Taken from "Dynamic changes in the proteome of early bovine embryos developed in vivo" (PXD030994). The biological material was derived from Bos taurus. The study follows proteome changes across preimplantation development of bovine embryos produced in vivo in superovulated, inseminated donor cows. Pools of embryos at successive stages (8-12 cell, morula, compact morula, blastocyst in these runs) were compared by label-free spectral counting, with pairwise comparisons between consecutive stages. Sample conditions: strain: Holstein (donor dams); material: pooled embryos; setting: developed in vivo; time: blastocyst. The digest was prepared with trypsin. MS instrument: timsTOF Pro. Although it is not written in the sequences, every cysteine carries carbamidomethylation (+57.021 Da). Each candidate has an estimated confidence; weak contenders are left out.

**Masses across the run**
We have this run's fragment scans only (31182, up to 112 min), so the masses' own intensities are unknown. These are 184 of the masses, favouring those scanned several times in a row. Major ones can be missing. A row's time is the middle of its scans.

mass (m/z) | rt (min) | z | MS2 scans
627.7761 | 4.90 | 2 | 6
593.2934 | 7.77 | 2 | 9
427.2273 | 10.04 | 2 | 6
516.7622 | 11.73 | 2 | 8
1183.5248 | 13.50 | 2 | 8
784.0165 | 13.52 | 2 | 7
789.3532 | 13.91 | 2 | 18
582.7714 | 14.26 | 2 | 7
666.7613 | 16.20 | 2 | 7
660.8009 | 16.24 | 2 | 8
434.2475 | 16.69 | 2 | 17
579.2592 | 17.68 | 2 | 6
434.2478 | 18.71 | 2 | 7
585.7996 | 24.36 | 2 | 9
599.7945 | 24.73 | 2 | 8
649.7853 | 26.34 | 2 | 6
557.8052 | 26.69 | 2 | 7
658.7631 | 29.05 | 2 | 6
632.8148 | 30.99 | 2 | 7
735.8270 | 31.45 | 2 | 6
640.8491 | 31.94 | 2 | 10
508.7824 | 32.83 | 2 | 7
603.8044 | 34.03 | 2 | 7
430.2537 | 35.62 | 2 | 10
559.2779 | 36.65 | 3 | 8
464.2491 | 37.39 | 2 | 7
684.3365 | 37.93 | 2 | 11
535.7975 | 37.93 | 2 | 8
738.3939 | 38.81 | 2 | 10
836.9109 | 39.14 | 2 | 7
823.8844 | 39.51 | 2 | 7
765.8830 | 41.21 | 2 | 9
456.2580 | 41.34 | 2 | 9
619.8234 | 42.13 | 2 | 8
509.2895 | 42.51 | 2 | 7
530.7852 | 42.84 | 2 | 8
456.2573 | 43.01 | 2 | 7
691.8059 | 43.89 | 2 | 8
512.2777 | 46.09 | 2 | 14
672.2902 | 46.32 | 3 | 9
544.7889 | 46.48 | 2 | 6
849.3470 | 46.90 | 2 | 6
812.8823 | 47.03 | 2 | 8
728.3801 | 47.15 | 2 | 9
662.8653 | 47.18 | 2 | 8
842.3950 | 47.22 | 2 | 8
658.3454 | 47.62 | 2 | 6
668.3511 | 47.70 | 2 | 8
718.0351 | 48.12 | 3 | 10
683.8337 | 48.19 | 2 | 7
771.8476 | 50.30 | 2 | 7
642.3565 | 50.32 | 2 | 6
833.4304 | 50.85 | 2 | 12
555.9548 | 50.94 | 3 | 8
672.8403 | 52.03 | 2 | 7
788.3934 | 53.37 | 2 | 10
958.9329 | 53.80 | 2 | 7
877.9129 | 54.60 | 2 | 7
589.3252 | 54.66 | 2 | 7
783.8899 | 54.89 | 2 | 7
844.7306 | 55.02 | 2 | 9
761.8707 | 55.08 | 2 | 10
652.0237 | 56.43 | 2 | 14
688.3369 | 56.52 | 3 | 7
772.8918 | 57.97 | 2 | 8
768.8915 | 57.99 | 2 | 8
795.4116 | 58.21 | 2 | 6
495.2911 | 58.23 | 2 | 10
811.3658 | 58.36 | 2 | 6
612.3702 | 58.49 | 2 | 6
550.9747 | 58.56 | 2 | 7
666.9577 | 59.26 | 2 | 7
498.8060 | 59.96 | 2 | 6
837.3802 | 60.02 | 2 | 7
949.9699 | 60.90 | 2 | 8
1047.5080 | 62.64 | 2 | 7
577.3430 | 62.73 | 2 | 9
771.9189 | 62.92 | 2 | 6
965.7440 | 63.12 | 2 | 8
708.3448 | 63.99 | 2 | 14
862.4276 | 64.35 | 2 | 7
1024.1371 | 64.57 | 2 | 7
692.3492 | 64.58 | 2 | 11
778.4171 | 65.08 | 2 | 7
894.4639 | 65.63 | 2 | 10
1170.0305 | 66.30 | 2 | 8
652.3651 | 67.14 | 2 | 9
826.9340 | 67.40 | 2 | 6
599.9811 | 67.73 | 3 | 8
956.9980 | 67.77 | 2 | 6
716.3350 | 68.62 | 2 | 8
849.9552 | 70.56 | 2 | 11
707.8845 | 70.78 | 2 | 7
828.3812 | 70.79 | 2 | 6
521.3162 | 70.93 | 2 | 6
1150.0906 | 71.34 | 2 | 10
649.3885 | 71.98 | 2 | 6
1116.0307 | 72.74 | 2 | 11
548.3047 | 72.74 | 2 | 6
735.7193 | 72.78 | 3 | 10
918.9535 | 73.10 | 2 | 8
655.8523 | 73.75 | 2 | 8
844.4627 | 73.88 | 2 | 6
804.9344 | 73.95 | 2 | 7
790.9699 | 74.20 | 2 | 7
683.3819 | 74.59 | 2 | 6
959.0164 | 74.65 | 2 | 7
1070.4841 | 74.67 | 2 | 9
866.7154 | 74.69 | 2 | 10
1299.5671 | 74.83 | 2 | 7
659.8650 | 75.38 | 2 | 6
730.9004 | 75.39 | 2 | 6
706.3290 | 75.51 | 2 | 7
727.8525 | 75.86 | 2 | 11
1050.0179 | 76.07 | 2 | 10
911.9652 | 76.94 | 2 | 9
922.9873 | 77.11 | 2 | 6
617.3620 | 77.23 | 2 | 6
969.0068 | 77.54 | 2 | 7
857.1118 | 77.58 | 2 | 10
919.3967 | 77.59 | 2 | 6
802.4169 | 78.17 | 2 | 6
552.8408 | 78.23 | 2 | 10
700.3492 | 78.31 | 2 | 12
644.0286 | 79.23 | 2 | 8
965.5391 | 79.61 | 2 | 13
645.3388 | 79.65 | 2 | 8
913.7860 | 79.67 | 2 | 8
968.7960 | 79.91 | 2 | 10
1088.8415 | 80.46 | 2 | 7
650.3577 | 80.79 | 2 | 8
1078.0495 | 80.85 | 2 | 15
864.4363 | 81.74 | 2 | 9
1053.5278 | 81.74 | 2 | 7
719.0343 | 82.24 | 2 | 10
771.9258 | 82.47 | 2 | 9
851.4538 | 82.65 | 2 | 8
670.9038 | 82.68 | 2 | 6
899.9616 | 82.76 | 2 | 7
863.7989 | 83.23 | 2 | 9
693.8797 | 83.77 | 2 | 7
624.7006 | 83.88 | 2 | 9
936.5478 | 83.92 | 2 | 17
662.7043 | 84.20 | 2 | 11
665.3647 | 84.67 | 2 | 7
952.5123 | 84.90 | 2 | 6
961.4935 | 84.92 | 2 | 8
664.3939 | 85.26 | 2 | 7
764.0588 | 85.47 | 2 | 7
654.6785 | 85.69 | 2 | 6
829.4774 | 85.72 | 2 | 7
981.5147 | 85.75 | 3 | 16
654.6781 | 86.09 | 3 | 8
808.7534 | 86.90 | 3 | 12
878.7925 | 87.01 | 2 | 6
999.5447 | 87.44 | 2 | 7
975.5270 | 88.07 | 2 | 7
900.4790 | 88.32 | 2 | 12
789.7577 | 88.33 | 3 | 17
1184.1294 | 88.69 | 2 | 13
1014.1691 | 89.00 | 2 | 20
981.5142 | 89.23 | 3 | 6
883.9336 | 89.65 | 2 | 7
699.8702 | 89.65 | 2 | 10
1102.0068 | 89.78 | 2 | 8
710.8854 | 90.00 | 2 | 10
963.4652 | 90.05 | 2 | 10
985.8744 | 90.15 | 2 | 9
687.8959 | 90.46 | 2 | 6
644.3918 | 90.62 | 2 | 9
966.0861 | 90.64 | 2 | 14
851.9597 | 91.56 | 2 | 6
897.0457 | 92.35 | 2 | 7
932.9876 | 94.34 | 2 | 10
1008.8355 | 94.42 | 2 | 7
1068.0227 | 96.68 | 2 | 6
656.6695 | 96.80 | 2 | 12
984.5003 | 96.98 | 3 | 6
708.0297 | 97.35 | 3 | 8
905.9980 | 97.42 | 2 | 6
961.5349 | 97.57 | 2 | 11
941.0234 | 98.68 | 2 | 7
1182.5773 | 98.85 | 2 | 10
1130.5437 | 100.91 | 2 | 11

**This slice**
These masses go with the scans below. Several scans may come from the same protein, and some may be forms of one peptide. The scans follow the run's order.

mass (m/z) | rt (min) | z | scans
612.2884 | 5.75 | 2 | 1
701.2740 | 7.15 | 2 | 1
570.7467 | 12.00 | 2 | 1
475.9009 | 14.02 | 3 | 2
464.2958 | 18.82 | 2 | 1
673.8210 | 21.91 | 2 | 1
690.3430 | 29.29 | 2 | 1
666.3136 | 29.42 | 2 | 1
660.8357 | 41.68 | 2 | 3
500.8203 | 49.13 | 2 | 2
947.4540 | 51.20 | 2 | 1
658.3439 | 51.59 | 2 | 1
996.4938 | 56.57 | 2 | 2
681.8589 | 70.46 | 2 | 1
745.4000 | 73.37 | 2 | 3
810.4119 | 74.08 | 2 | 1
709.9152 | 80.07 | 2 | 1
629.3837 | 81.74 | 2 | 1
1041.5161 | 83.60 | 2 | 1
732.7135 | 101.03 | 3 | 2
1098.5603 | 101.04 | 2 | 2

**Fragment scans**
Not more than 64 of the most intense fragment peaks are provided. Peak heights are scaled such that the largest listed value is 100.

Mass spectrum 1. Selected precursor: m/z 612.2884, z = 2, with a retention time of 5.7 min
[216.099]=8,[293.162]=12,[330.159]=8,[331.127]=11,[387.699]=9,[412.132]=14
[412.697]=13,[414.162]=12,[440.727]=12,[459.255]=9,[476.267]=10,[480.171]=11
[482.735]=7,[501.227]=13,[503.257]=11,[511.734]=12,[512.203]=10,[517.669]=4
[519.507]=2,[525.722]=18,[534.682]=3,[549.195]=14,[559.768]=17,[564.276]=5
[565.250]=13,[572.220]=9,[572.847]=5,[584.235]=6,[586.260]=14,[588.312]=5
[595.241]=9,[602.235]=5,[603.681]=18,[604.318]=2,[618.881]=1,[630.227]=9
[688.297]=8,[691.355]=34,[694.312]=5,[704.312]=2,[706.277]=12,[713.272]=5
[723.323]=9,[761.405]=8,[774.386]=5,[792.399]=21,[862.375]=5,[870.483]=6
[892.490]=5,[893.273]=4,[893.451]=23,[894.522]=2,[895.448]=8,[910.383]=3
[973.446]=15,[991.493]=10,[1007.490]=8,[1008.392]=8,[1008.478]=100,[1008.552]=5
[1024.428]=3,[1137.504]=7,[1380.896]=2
Rank 1: SQDTTSQSLEK (prob. 0.99)
Fragment ions: [(476.27, "y4"), (604.32, "y5"), (691.36, "y6"), (792.40, "y7"), (893.45, "y8"), (1008.48, "y9"), (216.10, "b2"), (331.13, "b3"), (774.39, "y7-H2O"), (387.70, "y7-H2O++"), (559.77, "y10-H2O++"), (414.16, "b4-H2O"), (602.24, "b6-H2O")]

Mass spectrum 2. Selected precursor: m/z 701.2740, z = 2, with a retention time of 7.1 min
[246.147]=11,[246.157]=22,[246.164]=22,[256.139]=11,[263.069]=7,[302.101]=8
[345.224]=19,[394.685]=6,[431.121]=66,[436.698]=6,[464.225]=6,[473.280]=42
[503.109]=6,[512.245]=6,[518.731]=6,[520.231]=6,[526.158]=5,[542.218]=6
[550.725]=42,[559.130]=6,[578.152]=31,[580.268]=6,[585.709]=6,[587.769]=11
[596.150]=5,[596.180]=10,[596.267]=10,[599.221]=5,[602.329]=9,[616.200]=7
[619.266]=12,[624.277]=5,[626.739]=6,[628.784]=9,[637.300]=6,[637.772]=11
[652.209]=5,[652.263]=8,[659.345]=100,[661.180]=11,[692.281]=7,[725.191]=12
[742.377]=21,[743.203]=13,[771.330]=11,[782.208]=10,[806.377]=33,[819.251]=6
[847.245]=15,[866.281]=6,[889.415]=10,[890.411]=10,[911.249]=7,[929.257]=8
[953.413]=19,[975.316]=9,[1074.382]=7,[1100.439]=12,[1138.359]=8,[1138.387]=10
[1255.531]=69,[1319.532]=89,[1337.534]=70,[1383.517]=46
Rank 1: EGDMM(+31.99)M(+15.99)GEQVAR (prob. 0.70); else EGDM(+31.99)MM(+15.99)GEQVAR (prob. 0.20)
The peaks do not settle the modification site.
Fragment ions for the leading candidate: [(246.16, "y2"), (345.22, "y3"), (473.28, "y4"), (602.33, "y5"), (659.35, "y6"), (806.38, "y7"), (1100.44, "y9"), (550.73, "y9++"), (302.10, "b3"), (596.18, "b5"), (743.20, "b6"), (929.26, "b8"), (742.38, "y7-CH4SO"), (394.69, "y7-H2O++"), (518.73, "y9-CH4SO++"), (542.22, "y9-NH3++"), (578.15, "b5-H2O"), (725.19, "b6-H2O"), (782.21, "b7-H2O"), (911.25, "b8-H2O"), (1138.39, "b10-H2O"), (692.28, "prec-H2O++")]

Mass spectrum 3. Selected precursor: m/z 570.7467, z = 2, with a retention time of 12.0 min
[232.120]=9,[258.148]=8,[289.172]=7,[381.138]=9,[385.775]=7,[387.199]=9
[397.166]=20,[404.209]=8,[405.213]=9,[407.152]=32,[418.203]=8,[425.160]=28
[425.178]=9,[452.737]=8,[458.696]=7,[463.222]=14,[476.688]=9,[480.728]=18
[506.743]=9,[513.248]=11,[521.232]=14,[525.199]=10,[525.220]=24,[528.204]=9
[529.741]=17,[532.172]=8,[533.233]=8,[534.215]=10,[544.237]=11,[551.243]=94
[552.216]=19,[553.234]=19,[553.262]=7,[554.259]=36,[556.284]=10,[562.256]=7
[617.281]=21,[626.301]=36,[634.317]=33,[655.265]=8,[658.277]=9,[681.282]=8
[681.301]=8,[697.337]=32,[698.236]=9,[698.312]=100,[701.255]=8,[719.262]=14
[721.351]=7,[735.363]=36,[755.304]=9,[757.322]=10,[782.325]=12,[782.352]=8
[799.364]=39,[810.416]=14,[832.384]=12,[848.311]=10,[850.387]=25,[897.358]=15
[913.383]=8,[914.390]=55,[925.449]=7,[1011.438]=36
Rank 1: EPDTFM(+15.99)EQK (prob. 0.99)
Fragment ions: [(404.21, "y3"), (551.24, "y4"), (698.31, "y5"), (799.36, "y6"), (914.39, "y7"), (1011.44, "y8"), (258.15, "y2-NH3"), (533.23, "y4-H2O"), (534.22, "y4-NH3"), (634.32, "y5-CH4SO"), (681.30, "y5-NH3"), (735.36, "y6-CH4SO"), (782.35, "y6-NH3"), (850.39, "y7-CH4SO"), (897.36, "y7-NH3"), (425.16, "b4-H2O"), (719.26, "b6-H2O"), (848.31, "b7-H2O"), (525.20, "int. TFM(+15.99)E")]

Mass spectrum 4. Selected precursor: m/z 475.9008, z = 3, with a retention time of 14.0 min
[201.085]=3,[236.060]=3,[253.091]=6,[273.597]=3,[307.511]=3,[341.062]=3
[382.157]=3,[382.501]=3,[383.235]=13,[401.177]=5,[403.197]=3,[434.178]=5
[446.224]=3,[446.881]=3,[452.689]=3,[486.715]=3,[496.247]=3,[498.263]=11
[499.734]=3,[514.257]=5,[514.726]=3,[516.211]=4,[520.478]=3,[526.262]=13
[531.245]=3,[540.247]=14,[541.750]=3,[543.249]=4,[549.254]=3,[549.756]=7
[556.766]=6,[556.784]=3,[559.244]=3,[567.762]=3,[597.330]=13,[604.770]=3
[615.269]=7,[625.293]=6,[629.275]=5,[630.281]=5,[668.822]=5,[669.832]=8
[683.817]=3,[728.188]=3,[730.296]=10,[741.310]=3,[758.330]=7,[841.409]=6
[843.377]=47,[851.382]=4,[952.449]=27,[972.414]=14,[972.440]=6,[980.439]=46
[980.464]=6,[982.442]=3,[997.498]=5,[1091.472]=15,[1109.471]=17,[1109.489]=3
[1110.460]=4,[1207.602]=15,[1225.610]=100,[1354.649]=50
Rank 1: AELDREDVDHVK (prob. 0.99)
Fragment ions: [(383.24, "y3"), (498.26, "y4"), (597.33, "y5"), (997.50, "y8"), (556.77, "y9++"), (1225.61, "y10"), (1354.65, "y11"), (201.09, "b2"), (980.46, "y8-NH3"), (1207.60, "y10-H2O"), (668.82, "y11-H2O++"), (401.18, "int. DRE"), (514.26, "int. ELDR")]

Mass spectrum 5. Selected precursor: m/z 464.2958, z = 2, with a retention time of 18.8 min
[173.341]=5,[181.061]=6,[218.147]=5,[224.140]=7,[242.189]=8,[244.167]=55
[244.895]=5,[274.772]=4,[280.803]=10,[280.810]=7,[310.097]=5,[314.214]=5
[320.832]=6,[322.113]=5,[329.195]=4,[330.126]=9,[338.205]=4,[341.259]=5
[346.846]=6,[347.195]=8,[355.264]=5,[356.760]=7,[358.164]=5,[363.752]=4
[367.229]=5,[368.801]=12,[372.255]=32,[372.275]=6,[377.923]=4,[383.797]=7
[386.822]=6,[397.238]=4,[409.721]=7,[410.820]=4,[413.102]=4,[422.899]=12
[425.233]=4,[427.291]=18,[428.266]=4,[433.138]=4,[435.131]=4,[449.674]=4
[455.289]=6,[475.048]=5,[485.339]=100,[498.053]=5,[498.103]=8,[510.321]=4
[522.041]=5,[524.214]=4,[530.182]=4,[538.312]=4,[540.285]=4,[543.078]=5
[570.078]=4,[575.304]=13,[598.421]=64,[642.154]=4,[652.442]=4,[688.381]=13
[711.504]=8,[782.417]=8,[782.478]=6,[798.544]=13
Rank 1: ESLILKPK (prob. 0.99)
Fragment ions: [(244.17, "y2"), (372.26, "y3"), (485.34, "y4"), (598.42, "y5"), (711.50, "y6"), (798.54, "y7"), (425.23, "b4-H2O"), (538.31, "b5-H2O"), (455.29, "prec-H2O++"), (355.26, "int. ILK")]

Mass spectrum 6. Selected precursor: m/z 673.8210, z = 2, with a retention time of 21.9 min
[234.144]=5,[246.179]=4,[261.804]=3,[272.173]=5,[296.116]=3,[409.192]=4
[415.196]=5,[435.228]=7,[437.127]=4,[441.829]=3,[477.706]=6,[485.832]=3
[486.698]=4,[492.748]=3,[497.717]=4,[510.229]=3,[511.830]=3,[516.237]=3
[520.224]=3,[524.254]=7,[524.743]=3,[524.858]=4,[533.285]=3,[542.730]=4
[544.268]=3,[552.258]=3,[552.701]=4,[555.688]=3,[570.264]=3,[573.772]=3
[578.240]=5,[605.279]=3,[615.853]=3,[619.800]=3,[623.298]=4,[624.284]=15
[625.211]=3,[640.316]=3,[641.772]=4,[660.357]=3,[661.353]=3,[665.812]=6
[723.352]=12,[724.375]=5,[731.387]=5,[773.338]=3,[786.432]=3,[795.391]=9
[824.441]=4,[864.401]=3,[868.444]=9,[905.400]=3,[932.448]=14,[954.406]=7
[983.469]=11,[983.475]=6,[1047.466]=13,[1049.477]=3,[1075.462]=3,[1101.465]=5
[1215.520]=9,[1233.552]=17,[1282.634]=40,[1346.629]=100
Rank 1: LWDHATM(+15.99)TEVK (prob. 0.99)
Fragment ions: [(246.18, "y2"), (795.39, "y7"), (932.45, "y8"), (1047.47, "y9"), (1233.55, "y10"), (415.20, "b3"), (552.26, "b4"), (623.30, "b5"), (1101.47, "b9"), (660.36, "y6-CH4SO"), (731.39, "y7-CH4SO"), (868.44, "y8-CH4SO"), (983.48, "y9-CH4SO"), (605.28, "b5-H2O"), (954.41, "b8-H2O"), (477.71, "b8-H2O++"), (272.17, "a2"), (1346.63, "prec")]

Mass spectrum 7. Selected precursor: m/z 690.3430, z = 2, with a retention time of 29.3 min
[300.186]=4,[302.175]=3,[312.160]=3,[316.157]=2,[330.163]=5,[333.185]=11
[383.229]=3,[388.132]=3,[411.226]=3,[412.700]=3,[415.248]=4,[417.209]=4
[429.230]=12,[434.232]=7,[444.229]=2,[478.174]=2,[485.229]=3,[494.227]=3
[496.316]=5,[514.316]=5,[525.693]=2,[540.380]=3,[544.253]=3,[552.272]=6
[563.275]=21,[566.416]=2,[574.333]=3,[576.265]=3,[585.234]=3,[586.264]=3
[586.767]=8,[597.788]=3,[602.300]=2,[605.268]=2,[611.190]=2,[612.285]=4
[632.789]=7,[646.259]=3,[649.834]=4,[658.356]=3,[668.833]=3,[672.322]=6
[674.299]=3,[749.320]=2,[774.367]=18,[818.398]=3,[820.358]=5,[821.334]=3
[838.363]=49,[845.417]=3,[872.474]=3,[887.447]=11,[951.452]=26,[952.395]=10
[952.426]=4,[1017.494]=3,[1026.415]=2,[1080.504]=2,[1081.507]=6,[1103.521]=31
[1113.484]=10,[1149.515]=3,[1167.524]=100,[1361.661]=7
Rank 1: LVSEIM(+15.99)QETGTR (prob. 0.99)
Fragment ions: [(333.19, "y3"), (434.23, "y4"), (563.28, "y5"), (838.36, "y7"), (951.45, "y8"), (1080.50, "y9"), (1167.52, "y10"), (300.19, "b3"), (429.23, "b4"), (316.16, "y3-NH3"), (417.21, "y4-NH3"), (674.30, "y6-NH3"), (774.37, "y7-CH4SO"), (820.36, "y7-H2O"), (821.33, "y7-NH3"), (887.45, "y8-CH4SO"), (1103.52, "y10-CH4SO"), (1149.52, "y10-H2O"), (411.23, "b4-H2O"), (330.16, "int. SEI")]

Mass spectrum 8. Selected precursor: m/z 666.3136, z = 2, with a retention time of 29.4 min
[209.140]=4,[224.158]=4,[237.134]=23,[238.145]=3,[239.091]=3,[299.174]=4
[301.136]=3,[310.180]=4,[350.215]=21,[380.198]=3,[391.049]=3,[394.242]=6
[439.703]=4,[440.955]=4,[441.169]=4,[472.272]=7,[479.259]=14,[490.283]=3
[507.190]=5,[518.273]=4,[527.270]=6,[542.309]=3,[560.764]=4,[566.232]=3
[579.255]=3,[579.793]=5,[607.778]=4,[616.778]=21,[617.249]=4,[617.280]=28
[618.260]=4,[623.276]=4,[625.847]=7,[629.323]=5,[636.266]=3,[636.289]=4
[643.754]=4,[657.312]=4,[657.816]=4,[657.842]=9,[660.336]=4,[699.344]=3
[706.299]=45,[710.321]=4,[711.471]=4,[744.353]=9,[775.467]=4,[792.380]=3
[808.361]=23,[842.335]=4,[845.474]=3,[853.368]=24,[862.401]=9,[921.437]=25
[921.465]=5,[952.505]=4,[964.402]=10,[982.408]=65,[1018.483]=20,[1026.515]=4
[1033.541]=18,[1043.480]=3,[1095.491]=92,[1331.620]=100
Rank 1: VHIEFTEGEDR (prob. 0.99)
Fragment ions: [(706.30, "y6"), (853.37, "y7"), (982.41, "y8"), (1095.49, "y9"), (616.78, "y10++"), (237.13, "b2"), (350.22, "b3"), (479.26, "b4"), (579.26, "b10++"), (964.40, "y8-H2O"), (607.78, "y10-H2O++"), (209.14, "a2"), (657.31, "prec-H2O++"), (1331.62, "prec"), (617.28, "y10++ 13C"), (657.82, "prec-H2O++ 13C")]

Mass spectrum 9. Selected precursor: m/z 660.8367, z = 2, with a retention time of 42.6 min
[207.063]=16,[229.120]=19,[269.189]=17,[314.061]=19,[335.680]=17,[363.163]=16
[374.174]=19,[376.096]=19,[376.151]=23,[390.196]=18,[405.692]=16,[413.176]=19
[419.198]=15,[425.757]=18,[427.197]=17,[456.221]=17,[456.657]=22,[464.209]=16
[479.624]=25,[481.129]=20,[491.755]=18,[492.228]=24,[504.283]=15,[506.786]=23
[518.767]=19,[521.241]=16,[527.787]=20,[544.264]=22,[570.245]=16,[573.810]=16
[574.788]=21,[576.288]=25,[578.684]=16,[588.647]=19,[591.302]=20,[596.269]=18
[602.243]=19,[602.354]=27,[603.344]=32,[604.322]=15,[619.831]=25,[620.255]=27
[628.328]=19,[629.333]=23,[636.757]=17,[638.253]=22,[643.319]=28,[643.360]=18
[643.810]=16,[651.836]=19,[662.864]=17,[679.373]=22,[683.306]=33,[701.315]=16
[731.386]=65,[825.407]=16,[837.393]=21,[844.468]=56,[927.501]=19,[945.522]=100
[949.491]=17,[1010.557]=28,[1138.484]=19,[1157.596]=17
Rank 1: VEM(+15.99)TLEVLNEK (prob. 0.99)
Fragment ions: [(390.20, "y3"), (602.35, "y5"), (731.39, "y6"), (844.47, "y7"), (945.52, "y8"), (229.12, "b2"), (376.15, "b3"), (927.50, "y8-H2O"), (1157.60, "y10-CH4SO"), (701.32, "b6-H2O"), (651.84, "prec-H2O++")]

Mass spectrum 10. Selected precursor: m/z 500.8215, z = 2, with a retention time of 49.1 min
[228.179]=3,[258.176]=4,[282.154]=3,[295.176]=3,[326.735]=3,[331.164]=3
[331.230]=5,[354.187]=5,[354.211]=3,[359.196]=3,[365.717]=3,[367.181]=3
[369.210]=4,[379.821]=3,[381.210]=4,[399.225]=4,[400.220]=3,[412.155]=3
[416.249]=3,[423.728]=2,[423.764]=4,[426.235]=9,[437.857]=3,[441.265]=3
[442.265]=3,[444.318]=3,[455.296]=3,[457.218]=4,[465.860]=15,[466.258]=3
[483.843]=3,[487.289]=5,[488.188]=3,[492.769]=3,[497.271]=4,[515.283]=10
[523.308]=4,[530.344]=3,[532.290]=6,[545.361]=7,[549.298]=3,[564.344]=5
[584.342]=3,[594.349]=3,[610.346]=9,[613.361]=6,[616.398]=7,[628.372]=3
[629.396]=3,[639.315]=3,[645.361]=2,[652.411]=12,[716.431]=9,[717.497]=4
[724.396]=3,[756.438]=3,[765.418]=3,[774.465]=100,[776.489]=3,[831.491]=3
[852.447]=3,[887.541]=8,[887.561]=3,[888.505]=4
Rank 1: LIGTATIALK (prob. 0.99)
Fragment ions: [(331.23, "y3"), (444.32, "y4"), (545.36, "y5"), (616.40, "y6"), (774.47, "y8"), (887.56, "y9")]

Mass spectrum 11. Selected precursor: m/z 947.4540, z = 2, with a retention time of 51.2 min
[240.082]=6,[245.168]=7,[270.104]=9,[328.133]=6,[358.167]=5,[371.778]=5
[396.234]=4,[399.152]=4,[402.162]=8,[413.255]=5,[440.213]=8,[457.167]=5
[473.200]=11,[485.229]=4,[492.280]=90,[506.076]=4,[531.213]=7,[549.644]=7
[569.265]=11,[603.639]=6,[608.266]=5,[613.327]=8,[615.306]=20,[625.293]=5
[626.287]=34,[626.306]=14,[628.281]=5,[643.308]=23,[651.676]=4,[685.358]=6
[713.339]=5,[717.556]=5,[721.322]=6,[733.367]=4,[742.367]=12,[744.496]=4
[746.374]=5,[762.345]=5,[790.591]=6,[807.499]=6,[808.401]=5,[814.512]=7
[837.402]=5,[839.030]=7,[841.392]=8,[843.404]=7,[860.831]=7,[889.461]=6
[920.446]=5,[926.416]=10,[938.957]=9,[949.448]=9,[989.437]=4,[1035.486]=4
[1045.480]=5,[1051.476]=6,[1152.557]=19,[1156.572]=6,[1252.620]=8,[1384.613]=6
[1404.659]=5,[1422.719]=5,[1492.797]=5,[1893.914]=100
Rank 1: GQESAGIVTSDGNSVPTFK (prob. 0.90)
Fragment ions: [(492.28, "y4"), (1152.56, "y11"), (626.31, "y12++"), (402.16, "b4"), (473.20, "b5"), (643.31, "b7"), (742.37, "b8"), (1045.48, "b11"), (625.29, "b7-H2O"), (626.29, "b7-NH3"), (1384.61, "b15-H2O"), (615.31, "a7"), (938.96, "prec-NH3++"), (1893.91, "prec")]

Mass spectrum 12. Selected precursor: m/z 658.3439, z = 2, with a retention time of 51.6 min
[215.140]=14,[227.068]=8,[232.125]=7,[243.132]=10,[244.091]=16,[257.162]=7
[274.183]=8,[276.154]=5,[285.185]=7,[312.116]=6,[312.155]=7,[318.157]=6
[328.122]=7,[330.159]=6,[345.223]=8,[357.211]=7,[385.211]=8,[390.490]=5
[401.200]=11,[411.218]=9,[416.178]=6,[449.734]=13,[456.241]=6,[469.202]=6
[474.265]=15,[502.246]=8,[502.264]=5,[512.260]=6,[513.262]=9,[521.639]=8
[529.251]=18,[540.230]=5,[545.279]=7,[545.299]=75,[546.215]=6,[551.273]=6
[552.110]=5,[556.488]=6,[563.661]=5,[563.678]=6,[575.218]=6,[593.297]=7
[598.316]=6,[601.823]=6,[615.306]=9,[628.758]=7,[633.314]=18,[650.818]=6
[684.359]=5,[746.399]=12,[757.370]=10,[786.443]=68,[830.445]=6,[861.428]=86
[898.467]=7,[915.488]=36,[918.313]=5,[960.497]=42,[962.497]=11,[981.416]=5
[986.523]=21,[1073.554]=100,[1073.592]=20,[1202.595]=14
Rank 1: LESAEQLAEAVR (prob. 0.99)
Fragment ions: [(274.18, "y2"), (345.22, "y3"), (474.27, "y4"), (545.30, "y5"), (786.44, "y7"), (915.49, "y8"), (986.52, "y9"), (1073.55, "y10"), (1202.60, "y11"), (243.13, "b2"), (401.20, "b4"), (257.16, "y2-NH3"), (385.21, "y7-NH3++"), (898.47, "y8-NH3"), (449.73, "y8-NH3++"), (312.16, "b3-H2O"), (215.14, "a2"), (416.18, "int. SAEQ")]

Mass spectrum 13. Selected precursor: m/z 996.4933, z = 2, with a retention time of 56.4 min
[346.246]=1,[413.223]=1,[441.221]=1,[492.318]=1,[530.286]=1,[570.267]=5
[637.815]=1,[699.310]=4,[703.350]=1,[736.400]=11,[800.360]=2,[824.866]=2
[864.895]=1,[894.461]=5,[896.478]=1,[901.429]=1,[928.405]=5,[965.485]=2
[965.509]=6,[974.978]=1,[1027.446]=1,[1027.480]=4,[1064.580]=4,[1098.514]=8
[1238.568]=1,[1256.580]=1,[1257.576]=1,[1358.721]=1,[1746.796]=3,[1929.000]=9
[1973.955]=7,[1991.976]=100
Rank 1: GHVFEETQVAGTPM(+15.99)FVVK (prob. 0.99)
Fragment ions: [(492.32, "y4"), (736.40, "y6"), (894.46, "y8"), (965.51, "y9"), (1064.58, "y10"), (441.22, "b4"), (570.27, "b5"), (699.31, "b6"), (800.36, "b7"), (928.41, "b8"), (1027.48, "b9"), (1098.51, "b10"), (1256.58, "b12"), (1746.80, "b16"), (1358.72, "y13-CH4SO"), (703.35, "y13-NH3++"), (1238.57, "b12-H2O"), (864.90, "b16-H2O++"), (1991.98, "prec"), (1257.58, "b12 13C")]

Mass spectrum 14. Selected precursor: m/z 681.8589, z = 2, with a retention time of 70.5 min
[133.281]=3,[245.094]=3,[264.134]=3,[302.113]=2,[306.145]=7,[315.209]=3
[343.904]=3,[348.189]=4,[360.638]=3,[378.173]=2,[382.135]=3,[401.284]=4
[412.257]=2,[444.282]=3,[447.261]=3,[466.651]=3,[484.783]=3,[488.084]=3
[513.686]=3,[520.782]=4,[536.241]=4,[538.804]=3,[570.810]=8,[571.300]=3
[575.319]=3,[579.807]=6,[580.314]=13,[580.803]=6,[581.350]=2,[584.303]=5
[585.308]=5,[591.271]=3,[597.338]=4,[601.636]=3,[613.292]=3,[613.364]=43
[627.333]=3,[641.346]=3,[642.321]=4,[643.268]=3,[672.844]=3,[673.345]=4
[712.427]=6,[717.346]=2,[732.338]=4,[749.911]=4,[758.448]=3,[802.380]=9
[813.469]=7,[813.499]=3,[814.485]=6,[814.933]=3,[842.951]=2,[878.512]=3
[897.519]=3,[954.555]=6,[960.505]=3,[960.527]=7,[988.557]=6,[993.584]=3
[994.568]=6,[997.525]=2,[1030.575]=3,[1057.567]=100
Rank 1: GFTPM(+15.99)TVPDLLR (prob. 0.99)
Fragment ions: [(401.28, "y3"), (613.36, "y5"), (712.43, "y6"), (813.47, "y7"), (960.53, "y8"), (1057.57, "y9"), (579.81, "y10++"), (306.15, "b3"), (520.78, "y9-NH3++"), (570.81, "y10-H2O++"), (571.30, "y10-NH3++"), (732.34, "b7-H2O"), (672.84, "prec-H2O++"), (673.35, "prec-NH3++"), (245.09, "int. PM(+15.99)")]

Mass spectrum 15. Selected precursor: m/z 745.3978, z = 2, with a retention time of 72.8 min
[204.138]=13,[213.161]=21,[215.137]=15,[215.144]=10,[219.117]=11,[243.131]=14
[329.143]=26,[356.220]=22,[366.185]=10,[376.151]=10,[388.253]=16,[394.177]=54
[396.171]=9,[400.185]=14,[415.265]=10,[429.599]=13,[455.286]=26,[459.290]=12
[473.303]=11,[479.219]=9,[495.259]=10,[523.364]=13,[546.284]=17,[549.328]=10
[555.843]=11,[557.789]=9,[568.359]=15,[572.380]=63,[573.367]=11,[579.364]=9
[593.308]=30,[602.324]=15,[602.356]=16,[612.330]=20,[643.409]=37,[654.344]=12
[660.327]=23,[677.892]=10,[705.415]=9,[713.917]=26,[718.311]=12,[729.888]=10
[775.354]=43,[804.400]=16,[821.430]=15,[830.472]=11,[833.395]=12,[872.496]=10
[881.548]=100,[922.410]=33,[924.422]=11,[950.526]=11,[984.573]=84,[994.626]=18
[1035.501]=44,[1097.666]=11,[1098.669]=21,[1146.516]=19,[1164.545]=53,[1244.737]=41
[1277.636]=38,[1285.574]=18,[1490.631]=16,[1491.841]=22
Rank 1: VIIELFDNDQVGK (prob. 0.99)
Fragment ions: [(204.14, "y2"), (546.28, "y5"), (660.33, "y6"), (775.35, "y7"), (922.41, "y8"), (1035.50, "y9"), (1164.55, "y10"), (1277.64, "y11"), (213.16, "b2"), (455.29, "b4"), (568.36, "b5"), (830.47, "b7"), (1146.52, "y10-H2O")]
Likely also present: M(+15.99)VFINNIALAQIK, charge 2, m/z 745.92; its peaks: y3 388.25, b3 394.18, y4 459.29, y6 643.41, y9 984.57, y10 1097.67

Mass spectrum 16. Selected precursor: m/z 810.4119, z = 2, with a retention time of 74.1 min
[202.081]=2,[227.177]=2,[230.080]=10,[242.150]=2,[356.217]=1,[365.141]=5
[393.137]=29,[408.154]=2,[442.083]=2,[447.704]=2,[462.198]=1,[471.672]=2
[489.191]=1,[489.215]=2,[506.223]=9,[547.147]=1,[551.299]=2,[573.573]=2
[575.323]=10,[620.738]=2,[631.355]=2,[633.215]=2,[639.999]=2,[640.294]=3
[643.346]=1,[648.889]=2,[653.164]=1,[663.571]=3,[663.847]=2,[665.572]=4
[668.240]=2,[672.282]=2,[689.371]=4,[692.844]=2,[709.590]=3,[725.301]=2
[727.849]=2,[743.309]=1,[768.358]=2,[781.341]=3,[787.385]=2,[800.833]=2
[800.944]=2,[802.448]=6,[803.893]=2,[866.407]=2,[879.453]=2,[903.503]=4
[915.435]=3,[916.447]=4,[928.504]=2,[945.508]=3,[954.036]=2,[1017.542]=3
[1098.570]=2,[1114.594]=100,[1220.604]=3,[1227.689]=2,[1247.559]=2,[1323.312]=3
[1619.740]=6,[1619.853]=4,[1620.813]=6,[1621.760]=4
Rank 1: DNYIPNTLNPVFGR (prob. 0.99)
Fragment ions: [(575.32, "y5"), (689.37, "y6"), (802.45, "y7"), (903.50, "y8"), (1017.54, "y9"), (1114.59, "y10"), (1227.69, "y11"), (230.08, "b2"), (393.14, "b3"), (506.22, "b4"), (489.19, "b4-NH3"), (202.08, "a2"), (365.14, "a3")]

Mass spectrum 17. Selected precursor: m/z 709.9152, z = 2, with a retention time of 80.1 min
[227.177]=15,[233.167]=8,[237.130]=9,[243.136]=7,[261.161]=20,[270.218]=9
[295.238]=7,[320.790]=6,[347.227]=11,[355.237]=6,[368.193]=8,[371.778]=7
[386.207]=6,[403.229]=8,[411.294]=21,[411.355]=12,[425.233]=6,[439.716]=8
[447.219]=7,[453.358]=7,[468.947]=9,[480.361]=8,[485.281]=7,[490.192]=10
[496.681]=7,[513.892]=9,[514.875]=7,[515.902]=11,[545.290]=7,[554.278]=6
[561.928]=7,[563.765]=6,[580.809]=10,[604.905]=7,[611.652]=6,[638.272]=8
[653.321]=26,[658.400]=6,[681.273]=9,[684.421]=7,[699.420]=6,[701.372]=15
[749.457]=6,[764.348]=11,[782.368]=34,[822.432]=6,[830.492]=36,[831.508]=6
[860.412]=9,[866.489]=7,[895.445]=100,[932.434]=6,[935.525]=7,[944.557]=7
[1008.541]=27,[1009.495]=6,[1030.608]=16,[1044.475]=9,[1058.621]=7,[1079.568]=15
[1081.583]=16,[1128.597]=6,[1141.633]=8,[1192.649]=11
Rank 1: LLIALLESYQQK (prob. 0.99)
Fragment ions: [(403.23, "y3"), (653.32, "y5"), (782.37, "y6"), (895.45, "y7"), (1008.54, "y8"), (1079.57, "y9"), (1192.65, "y10"), (227.18, "b2"), (411.29, "b4"), (386.21, "y3-NH3"), (764.35, "y6-H2O"), (439.72, "y7-NH3++")]

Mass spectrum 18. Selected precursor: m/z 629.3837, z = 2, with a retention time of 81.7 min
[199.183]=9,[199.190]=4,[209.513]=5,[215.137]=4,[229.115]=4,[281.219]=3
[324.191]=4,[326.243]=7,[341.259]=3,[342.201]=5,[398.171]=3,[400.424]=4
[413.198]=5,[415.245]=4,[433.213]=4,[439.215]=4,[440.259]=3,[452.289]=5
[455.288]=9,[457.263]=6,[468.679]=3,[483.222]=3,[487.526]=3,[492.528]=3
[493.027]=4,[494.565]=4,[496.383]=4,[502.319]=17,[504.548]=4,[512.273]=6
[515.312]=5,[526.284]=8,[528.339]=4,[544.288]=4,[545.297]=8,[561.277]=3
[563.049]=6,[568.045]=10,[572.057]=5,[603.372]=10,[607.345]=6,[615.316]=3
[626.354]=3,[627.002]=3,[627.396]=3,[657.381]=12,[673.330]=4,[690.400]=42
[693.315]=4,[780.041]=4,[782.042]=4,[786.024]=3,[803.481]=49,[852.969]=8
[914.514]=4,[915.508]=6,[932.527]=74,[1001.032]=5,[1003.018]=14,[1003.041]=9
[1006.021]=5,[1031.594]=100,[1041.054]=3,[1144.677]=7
Rank 1: ILVELSTLLEK (prob. 0.99)
Fragment ions: [(502.32, "y4"), (603.37, "y5"), (690.40, "y6"), (803.48, "y7"), (932.53, "y8"), (1031.59, "y9"), (1144.68, "y10"), (326.24, "b3"), (455.29, "b4"), (914.51, "y8-H2O"), (915.51, "y8-NH3"), (215.14, "int. TL"), (229.12, "int. VE"), (324.19, "int. LVE-H2O"), (342.20, "int. LVE"), (457.26, "int. TLLE")]

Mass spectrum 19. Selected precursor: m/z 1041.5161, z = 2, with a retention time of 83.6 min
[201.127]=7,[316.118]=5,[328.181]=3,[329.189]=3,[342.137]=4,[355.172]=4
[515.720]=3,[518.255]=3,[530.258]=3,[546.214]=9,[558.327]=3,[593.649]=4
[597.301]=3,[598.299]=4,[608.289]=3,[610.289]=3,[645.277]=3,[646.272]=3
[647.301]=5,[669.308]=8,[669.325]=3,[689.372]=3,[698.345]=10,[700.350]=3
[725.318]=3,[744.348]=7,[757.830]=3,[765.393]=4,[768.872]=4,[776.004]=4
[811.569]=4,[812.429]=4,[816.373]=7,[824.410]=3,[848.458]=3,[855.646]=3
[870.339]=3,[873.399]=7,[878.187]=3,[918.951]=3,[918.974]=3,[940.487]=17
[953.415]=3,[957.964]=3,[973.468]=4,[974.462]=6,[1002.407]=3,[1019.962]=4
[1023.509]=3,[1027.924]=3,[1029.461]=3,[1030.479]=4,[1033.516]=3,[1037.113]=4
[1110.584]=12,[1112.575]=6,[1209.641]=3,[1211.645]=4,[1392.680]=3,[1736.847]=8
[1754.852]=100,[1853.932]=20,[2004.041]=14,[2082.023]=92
Rank 1: VEVPEDFGVGLEITSYTAR (prob. 0.99)
Fragment ions: [(597.30, "y5"), (698.35, "y6"), (940.49, "y8"), (1110.58, "y10"), (1209.64, "y11"), (1754.85, "y16"), (1853.93, "y17"), (328.18, "b3"), (669.31, "b6"), (816.37, "b7"), (873.40, "b8"), (329.19, "y3-H2O"), (1736.85, "y16-H2O"), (918.95, "y17-NH3++"), (201.13, "a2"), (2082.02, "prec")]

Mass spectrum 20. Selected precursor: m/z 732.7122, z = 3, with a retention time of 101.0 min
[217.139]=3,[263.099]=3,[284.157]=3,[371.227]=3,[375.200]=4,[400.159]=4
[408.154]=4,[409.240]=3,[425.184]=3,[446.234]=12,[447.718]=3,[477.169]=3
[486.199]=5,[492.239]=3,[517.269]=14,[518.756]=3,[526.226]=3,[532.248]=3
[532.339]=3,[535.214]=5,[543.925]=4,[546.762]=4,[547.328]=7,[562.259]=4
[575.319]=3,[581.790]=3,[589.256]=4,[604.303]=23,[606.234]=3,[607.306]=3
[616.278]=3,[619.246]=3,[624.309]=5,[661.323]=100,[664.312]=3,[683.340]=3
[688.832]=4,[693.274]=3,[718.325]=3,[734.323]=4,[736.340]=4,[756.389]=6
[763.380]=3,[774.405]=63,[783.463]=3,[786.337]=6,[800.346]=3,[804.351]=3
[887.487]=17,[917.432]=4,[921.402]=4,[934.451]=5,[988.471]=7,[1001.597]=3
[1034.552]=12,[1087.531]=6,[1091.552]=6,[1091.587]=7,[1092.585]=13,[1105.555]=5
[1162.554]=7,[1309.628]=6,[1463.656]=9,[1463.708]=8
Rank 1: GSFDQTVSLAVGFILGSAAAER (prob. 0.90)
Fragment ions: [(375.20, "y3"), (446.23, "y4"), (517.27, "y5"), (604.30, "y6"), (661.32, "y7"), (774.41, "y8"), (887.49, "y9"), (1034.55, "y10"), (1091.59, "y11"), (535.21, "b5"), (1105.56, "b11"), (1162.55, "b12"), (1309.63, "b13"), (756.39, "y8-H2O"), (619.25, "b6-NH3"), (804.35, "b8-H2O"), (917.43, "b9-H2O"), (988.47, "b10-H2O"), (1087.53, "b11-H2O"), (263.10, "int. FD"), (371.23, "int. VSLA")]

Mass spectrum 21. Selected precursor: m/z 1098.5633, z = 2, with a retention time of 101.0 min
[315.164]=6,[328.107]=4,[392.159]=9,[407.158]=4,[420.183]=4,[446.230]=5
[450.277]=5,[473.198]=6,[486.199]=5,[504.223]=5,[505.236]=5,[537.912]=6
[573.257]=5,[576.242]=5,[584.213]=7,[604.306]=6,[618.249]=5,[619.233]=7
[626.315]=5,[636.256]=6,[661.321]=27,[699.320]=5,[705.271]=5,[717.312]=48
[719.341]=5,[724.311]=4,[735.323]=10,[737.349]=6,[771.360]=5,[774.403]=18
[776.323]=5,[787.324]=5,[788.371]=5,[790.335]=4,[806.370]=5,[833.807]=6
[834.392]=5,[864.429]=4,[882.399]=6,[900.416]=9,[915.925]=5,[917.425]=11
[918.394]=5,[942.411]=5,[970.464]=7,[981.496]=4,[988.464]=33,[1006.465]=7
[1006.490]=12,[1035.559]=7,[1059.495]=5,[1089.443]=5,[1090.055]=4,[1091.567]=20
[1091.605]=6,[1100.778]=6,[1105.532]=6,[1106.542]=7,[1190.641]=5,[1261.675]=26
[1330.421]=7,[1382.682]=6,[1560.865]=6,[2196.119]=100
Same neutral mass as scan 20, in a different charge state and at about the same time. The peaks in common include scan 20's b11, y4, y6, y7, y8 and y11.
Rank 1: GSFDQTVSLAVGFILGSAAAER (prob. 0.90)
Fragment ions: [(446.23, "y4"), (604.31, "y6"), (661.32, "y7"), (774.40, "y8"), (1091.57, "y11"), (1190.64, "y12"), (1261.68, "y13"), (1560.87, "y16"), (407.16, "b4"), (636.26, "b6"), (735.32, "b7"), (1006.49, "b10"), (1105.53, "b11"), (618.25, "b6-H2O"), (619.23, "b6-NH3"), (717.31, "b7-H2O"), (917.43, "b9-H2O"), (988.46, "b10-H2O"), (1090.06, "prec-NH3++"), (2196.12, "prec"), (1106.54, "b11 13C")]

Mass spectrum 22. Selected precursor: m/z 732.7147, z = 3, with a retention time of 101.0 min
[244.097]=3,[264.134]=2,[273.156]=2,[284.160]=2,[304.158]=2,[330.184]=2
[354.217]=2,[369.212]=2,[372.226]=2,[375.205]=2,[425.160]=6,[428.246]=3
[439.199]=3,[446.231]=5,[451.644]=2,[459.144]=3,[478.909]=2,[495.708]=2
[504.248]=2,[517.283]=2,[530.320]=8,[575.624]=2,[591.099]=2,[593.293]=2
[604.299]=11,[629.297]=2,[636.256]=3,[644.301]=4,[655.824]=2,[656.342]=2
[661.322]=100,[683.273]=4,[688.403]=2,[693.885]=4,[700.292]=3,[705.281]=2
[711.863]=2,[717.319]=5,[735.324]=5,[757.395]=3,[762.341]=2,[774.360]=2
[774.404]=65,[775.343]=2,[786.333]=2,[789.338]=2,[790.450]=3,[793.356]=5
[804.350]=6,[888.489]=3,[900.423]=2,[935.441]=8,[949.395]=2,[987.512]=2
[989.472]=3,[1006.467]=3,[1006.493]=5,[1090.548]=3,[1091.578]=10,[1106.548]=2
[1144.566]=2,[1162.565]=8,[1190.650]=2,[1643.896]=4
Same precursor as scan 20 and at about the same time. The peaks in common include scan 20's b12, y4, y6, y7, y8 and y11.
Rank 1: GSFDQTVSLAVGFILGSAAAER (prob. 0.99)
Fragment ions: [(304.16, "y2"), (446.23, "y4"), (604.30, "y6"), (661.32, "y7"), (774.40, "y8"), (1091.58, "y11"), (1190.65, "y12"), (636.26, "b6"), (735.32, "b7"), (935.44, "b9"), (1006.47, "b10"), (1162.57, "b12"), (644.30, "y7-NH3"), (1643.90, "y17-H2O"), (717.32, "b7-H2O"), (804.35, "b8-H2O"), (1144.57, "b12-H2O"), (264.13, "a3")]

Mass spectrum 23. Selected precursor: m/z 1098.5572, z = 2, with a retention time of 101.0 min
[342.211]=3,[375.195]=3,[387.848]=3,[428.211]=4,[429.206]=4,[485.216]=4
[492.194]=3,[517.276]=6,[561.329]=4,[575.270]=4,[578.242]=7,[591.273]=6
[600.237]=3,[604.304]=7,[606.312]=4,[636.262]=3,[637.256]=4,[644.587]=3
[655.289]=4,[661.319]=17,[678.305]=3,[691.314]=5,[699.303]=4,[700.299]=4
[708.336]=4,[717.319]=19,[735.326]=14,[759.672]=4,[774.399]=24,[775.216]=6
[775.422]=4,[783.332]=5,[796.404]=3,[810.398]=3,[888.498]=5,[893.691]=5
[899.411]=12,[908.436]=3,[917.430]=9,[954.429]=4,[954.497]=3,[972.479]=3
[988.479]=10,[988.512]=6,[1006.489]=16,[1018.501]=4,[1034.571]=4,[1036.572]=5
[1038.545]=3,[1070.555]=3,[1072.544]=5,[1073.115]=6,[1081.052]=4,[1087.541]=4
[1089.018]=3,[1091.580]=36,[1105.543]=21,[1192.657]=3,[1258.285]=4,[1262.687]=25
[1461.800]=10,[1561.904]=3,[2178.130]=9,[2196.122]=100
The same precursor as scan 21 and at about the same time. The peaks in common include scan 21's b6, b7, b10, b11, y6, y7, y8 and y11.
Rank 1: GSFDQTVSLAVGFILGSAAAER (prob. 0.90)
Fragment ions: [(375.20, "y3"), (517.28, "y5"), (604.30, "y6"), (661.32, "y7"), (774.40, "y8"), (1034.57, "y10"), (1091.58, "y11"), (1461.80, "y15"), (636.26, "b6"), (735.33, "b7"), (1006.49, "b10"), (1105.54, "b11"), (429.21, "y4-NH3"), (717.32, "b7-H2O"), (917.43, "b9-H2O"), (988.48, "b10-H2O"), (1087.54, "b11-H2O"), (2196.12, "prec")]

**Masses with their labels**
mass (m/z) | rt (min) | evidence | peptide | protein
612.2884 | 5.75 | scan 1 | SQDTTSQSLEK | AHCTF1
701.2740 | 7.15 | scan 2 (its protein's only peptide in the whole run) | EGDMM(+31.99)M(+15.99)GEQVAR (site uncertain) | PTGR1 (rests on one peptide)
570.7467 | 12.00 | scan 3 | EPDTFM(+15.99)EQK | CDH1
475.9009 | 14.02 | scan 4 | AELDREDVDHVK | CDH1
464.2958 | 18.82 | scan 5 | ESLILKPK | CDH1
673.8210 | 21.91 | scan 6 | LWDHATM(+15.99)TEVK | STRAP
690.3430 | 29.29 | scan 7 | LVSEIM(+15.99)QETGTR | HDLBP
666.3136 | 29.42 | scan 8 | VHIEFTEGEDR | HDLBP
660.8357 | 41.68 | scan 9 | VEM(+15.99)TLEVLNEK | MYOF
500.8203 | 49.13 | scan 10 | LIGTATIALK | MYOF
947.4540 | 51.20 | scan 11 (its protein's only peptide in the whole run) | GQESAGIVTSDGNSVPTFK | PPAT (rests on one peptide)
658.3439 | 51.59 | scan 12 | LESAEQLAEAVR | METTL13
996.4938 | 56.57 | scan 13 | GHVFEETQVAGTPM(+15.99)FVVK | EEF2
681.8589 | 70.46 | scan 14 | GFTPM(+15.99)TVPDLLR | SARS2
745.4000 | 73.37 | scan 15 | VIIELFDNDQVGK | MYOF
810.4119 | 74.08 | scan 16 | DNYIPNTLNPVFGR | MYOF
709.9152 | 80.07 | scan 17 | LLIALLESYQQK | SARS2
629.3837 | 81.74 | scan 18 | ILVELSTLLEK | MYOF
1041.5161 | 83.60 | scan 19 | VEVPEDFGVGLEITSYTAR | CDH1
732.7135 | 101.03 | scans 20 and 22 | GSFDQTVSLAVGFILGSAAAER | UTF1
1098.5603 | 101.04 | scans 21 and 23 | GSFDQTVSLAVGFILGSAAAER | UTF1

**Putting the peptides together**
- Scans 3, 4, 5 and 19: 4 peptides of Cadherin-1 (CDH1, Q6R8F2). These scans cover residues 493-520, 546-557 and 648-655 of its 882 residues.
- Scans 7 and 8: 2 peptides of Vigilin (HDLBP, A0A3Q1NND0). These scans cover residues 244-255 and 397-407 of its 1268 residues.
- Scans 9, 10, 15, 16 and 18: 5 peptides of Myoferlin (MYOF, F1N3I4). These scans cover residues 80-89, 536-546, 1210-1222, 1572-1585 and 1950-1960 of its 2045 residues.
- Scans 14 and 17: 2 peptides of Serine--tRNA ligase, mitochondrial (SARS2, Q9N0F3). These scans cover residues 254-265 and 460-471 of its 518 residues.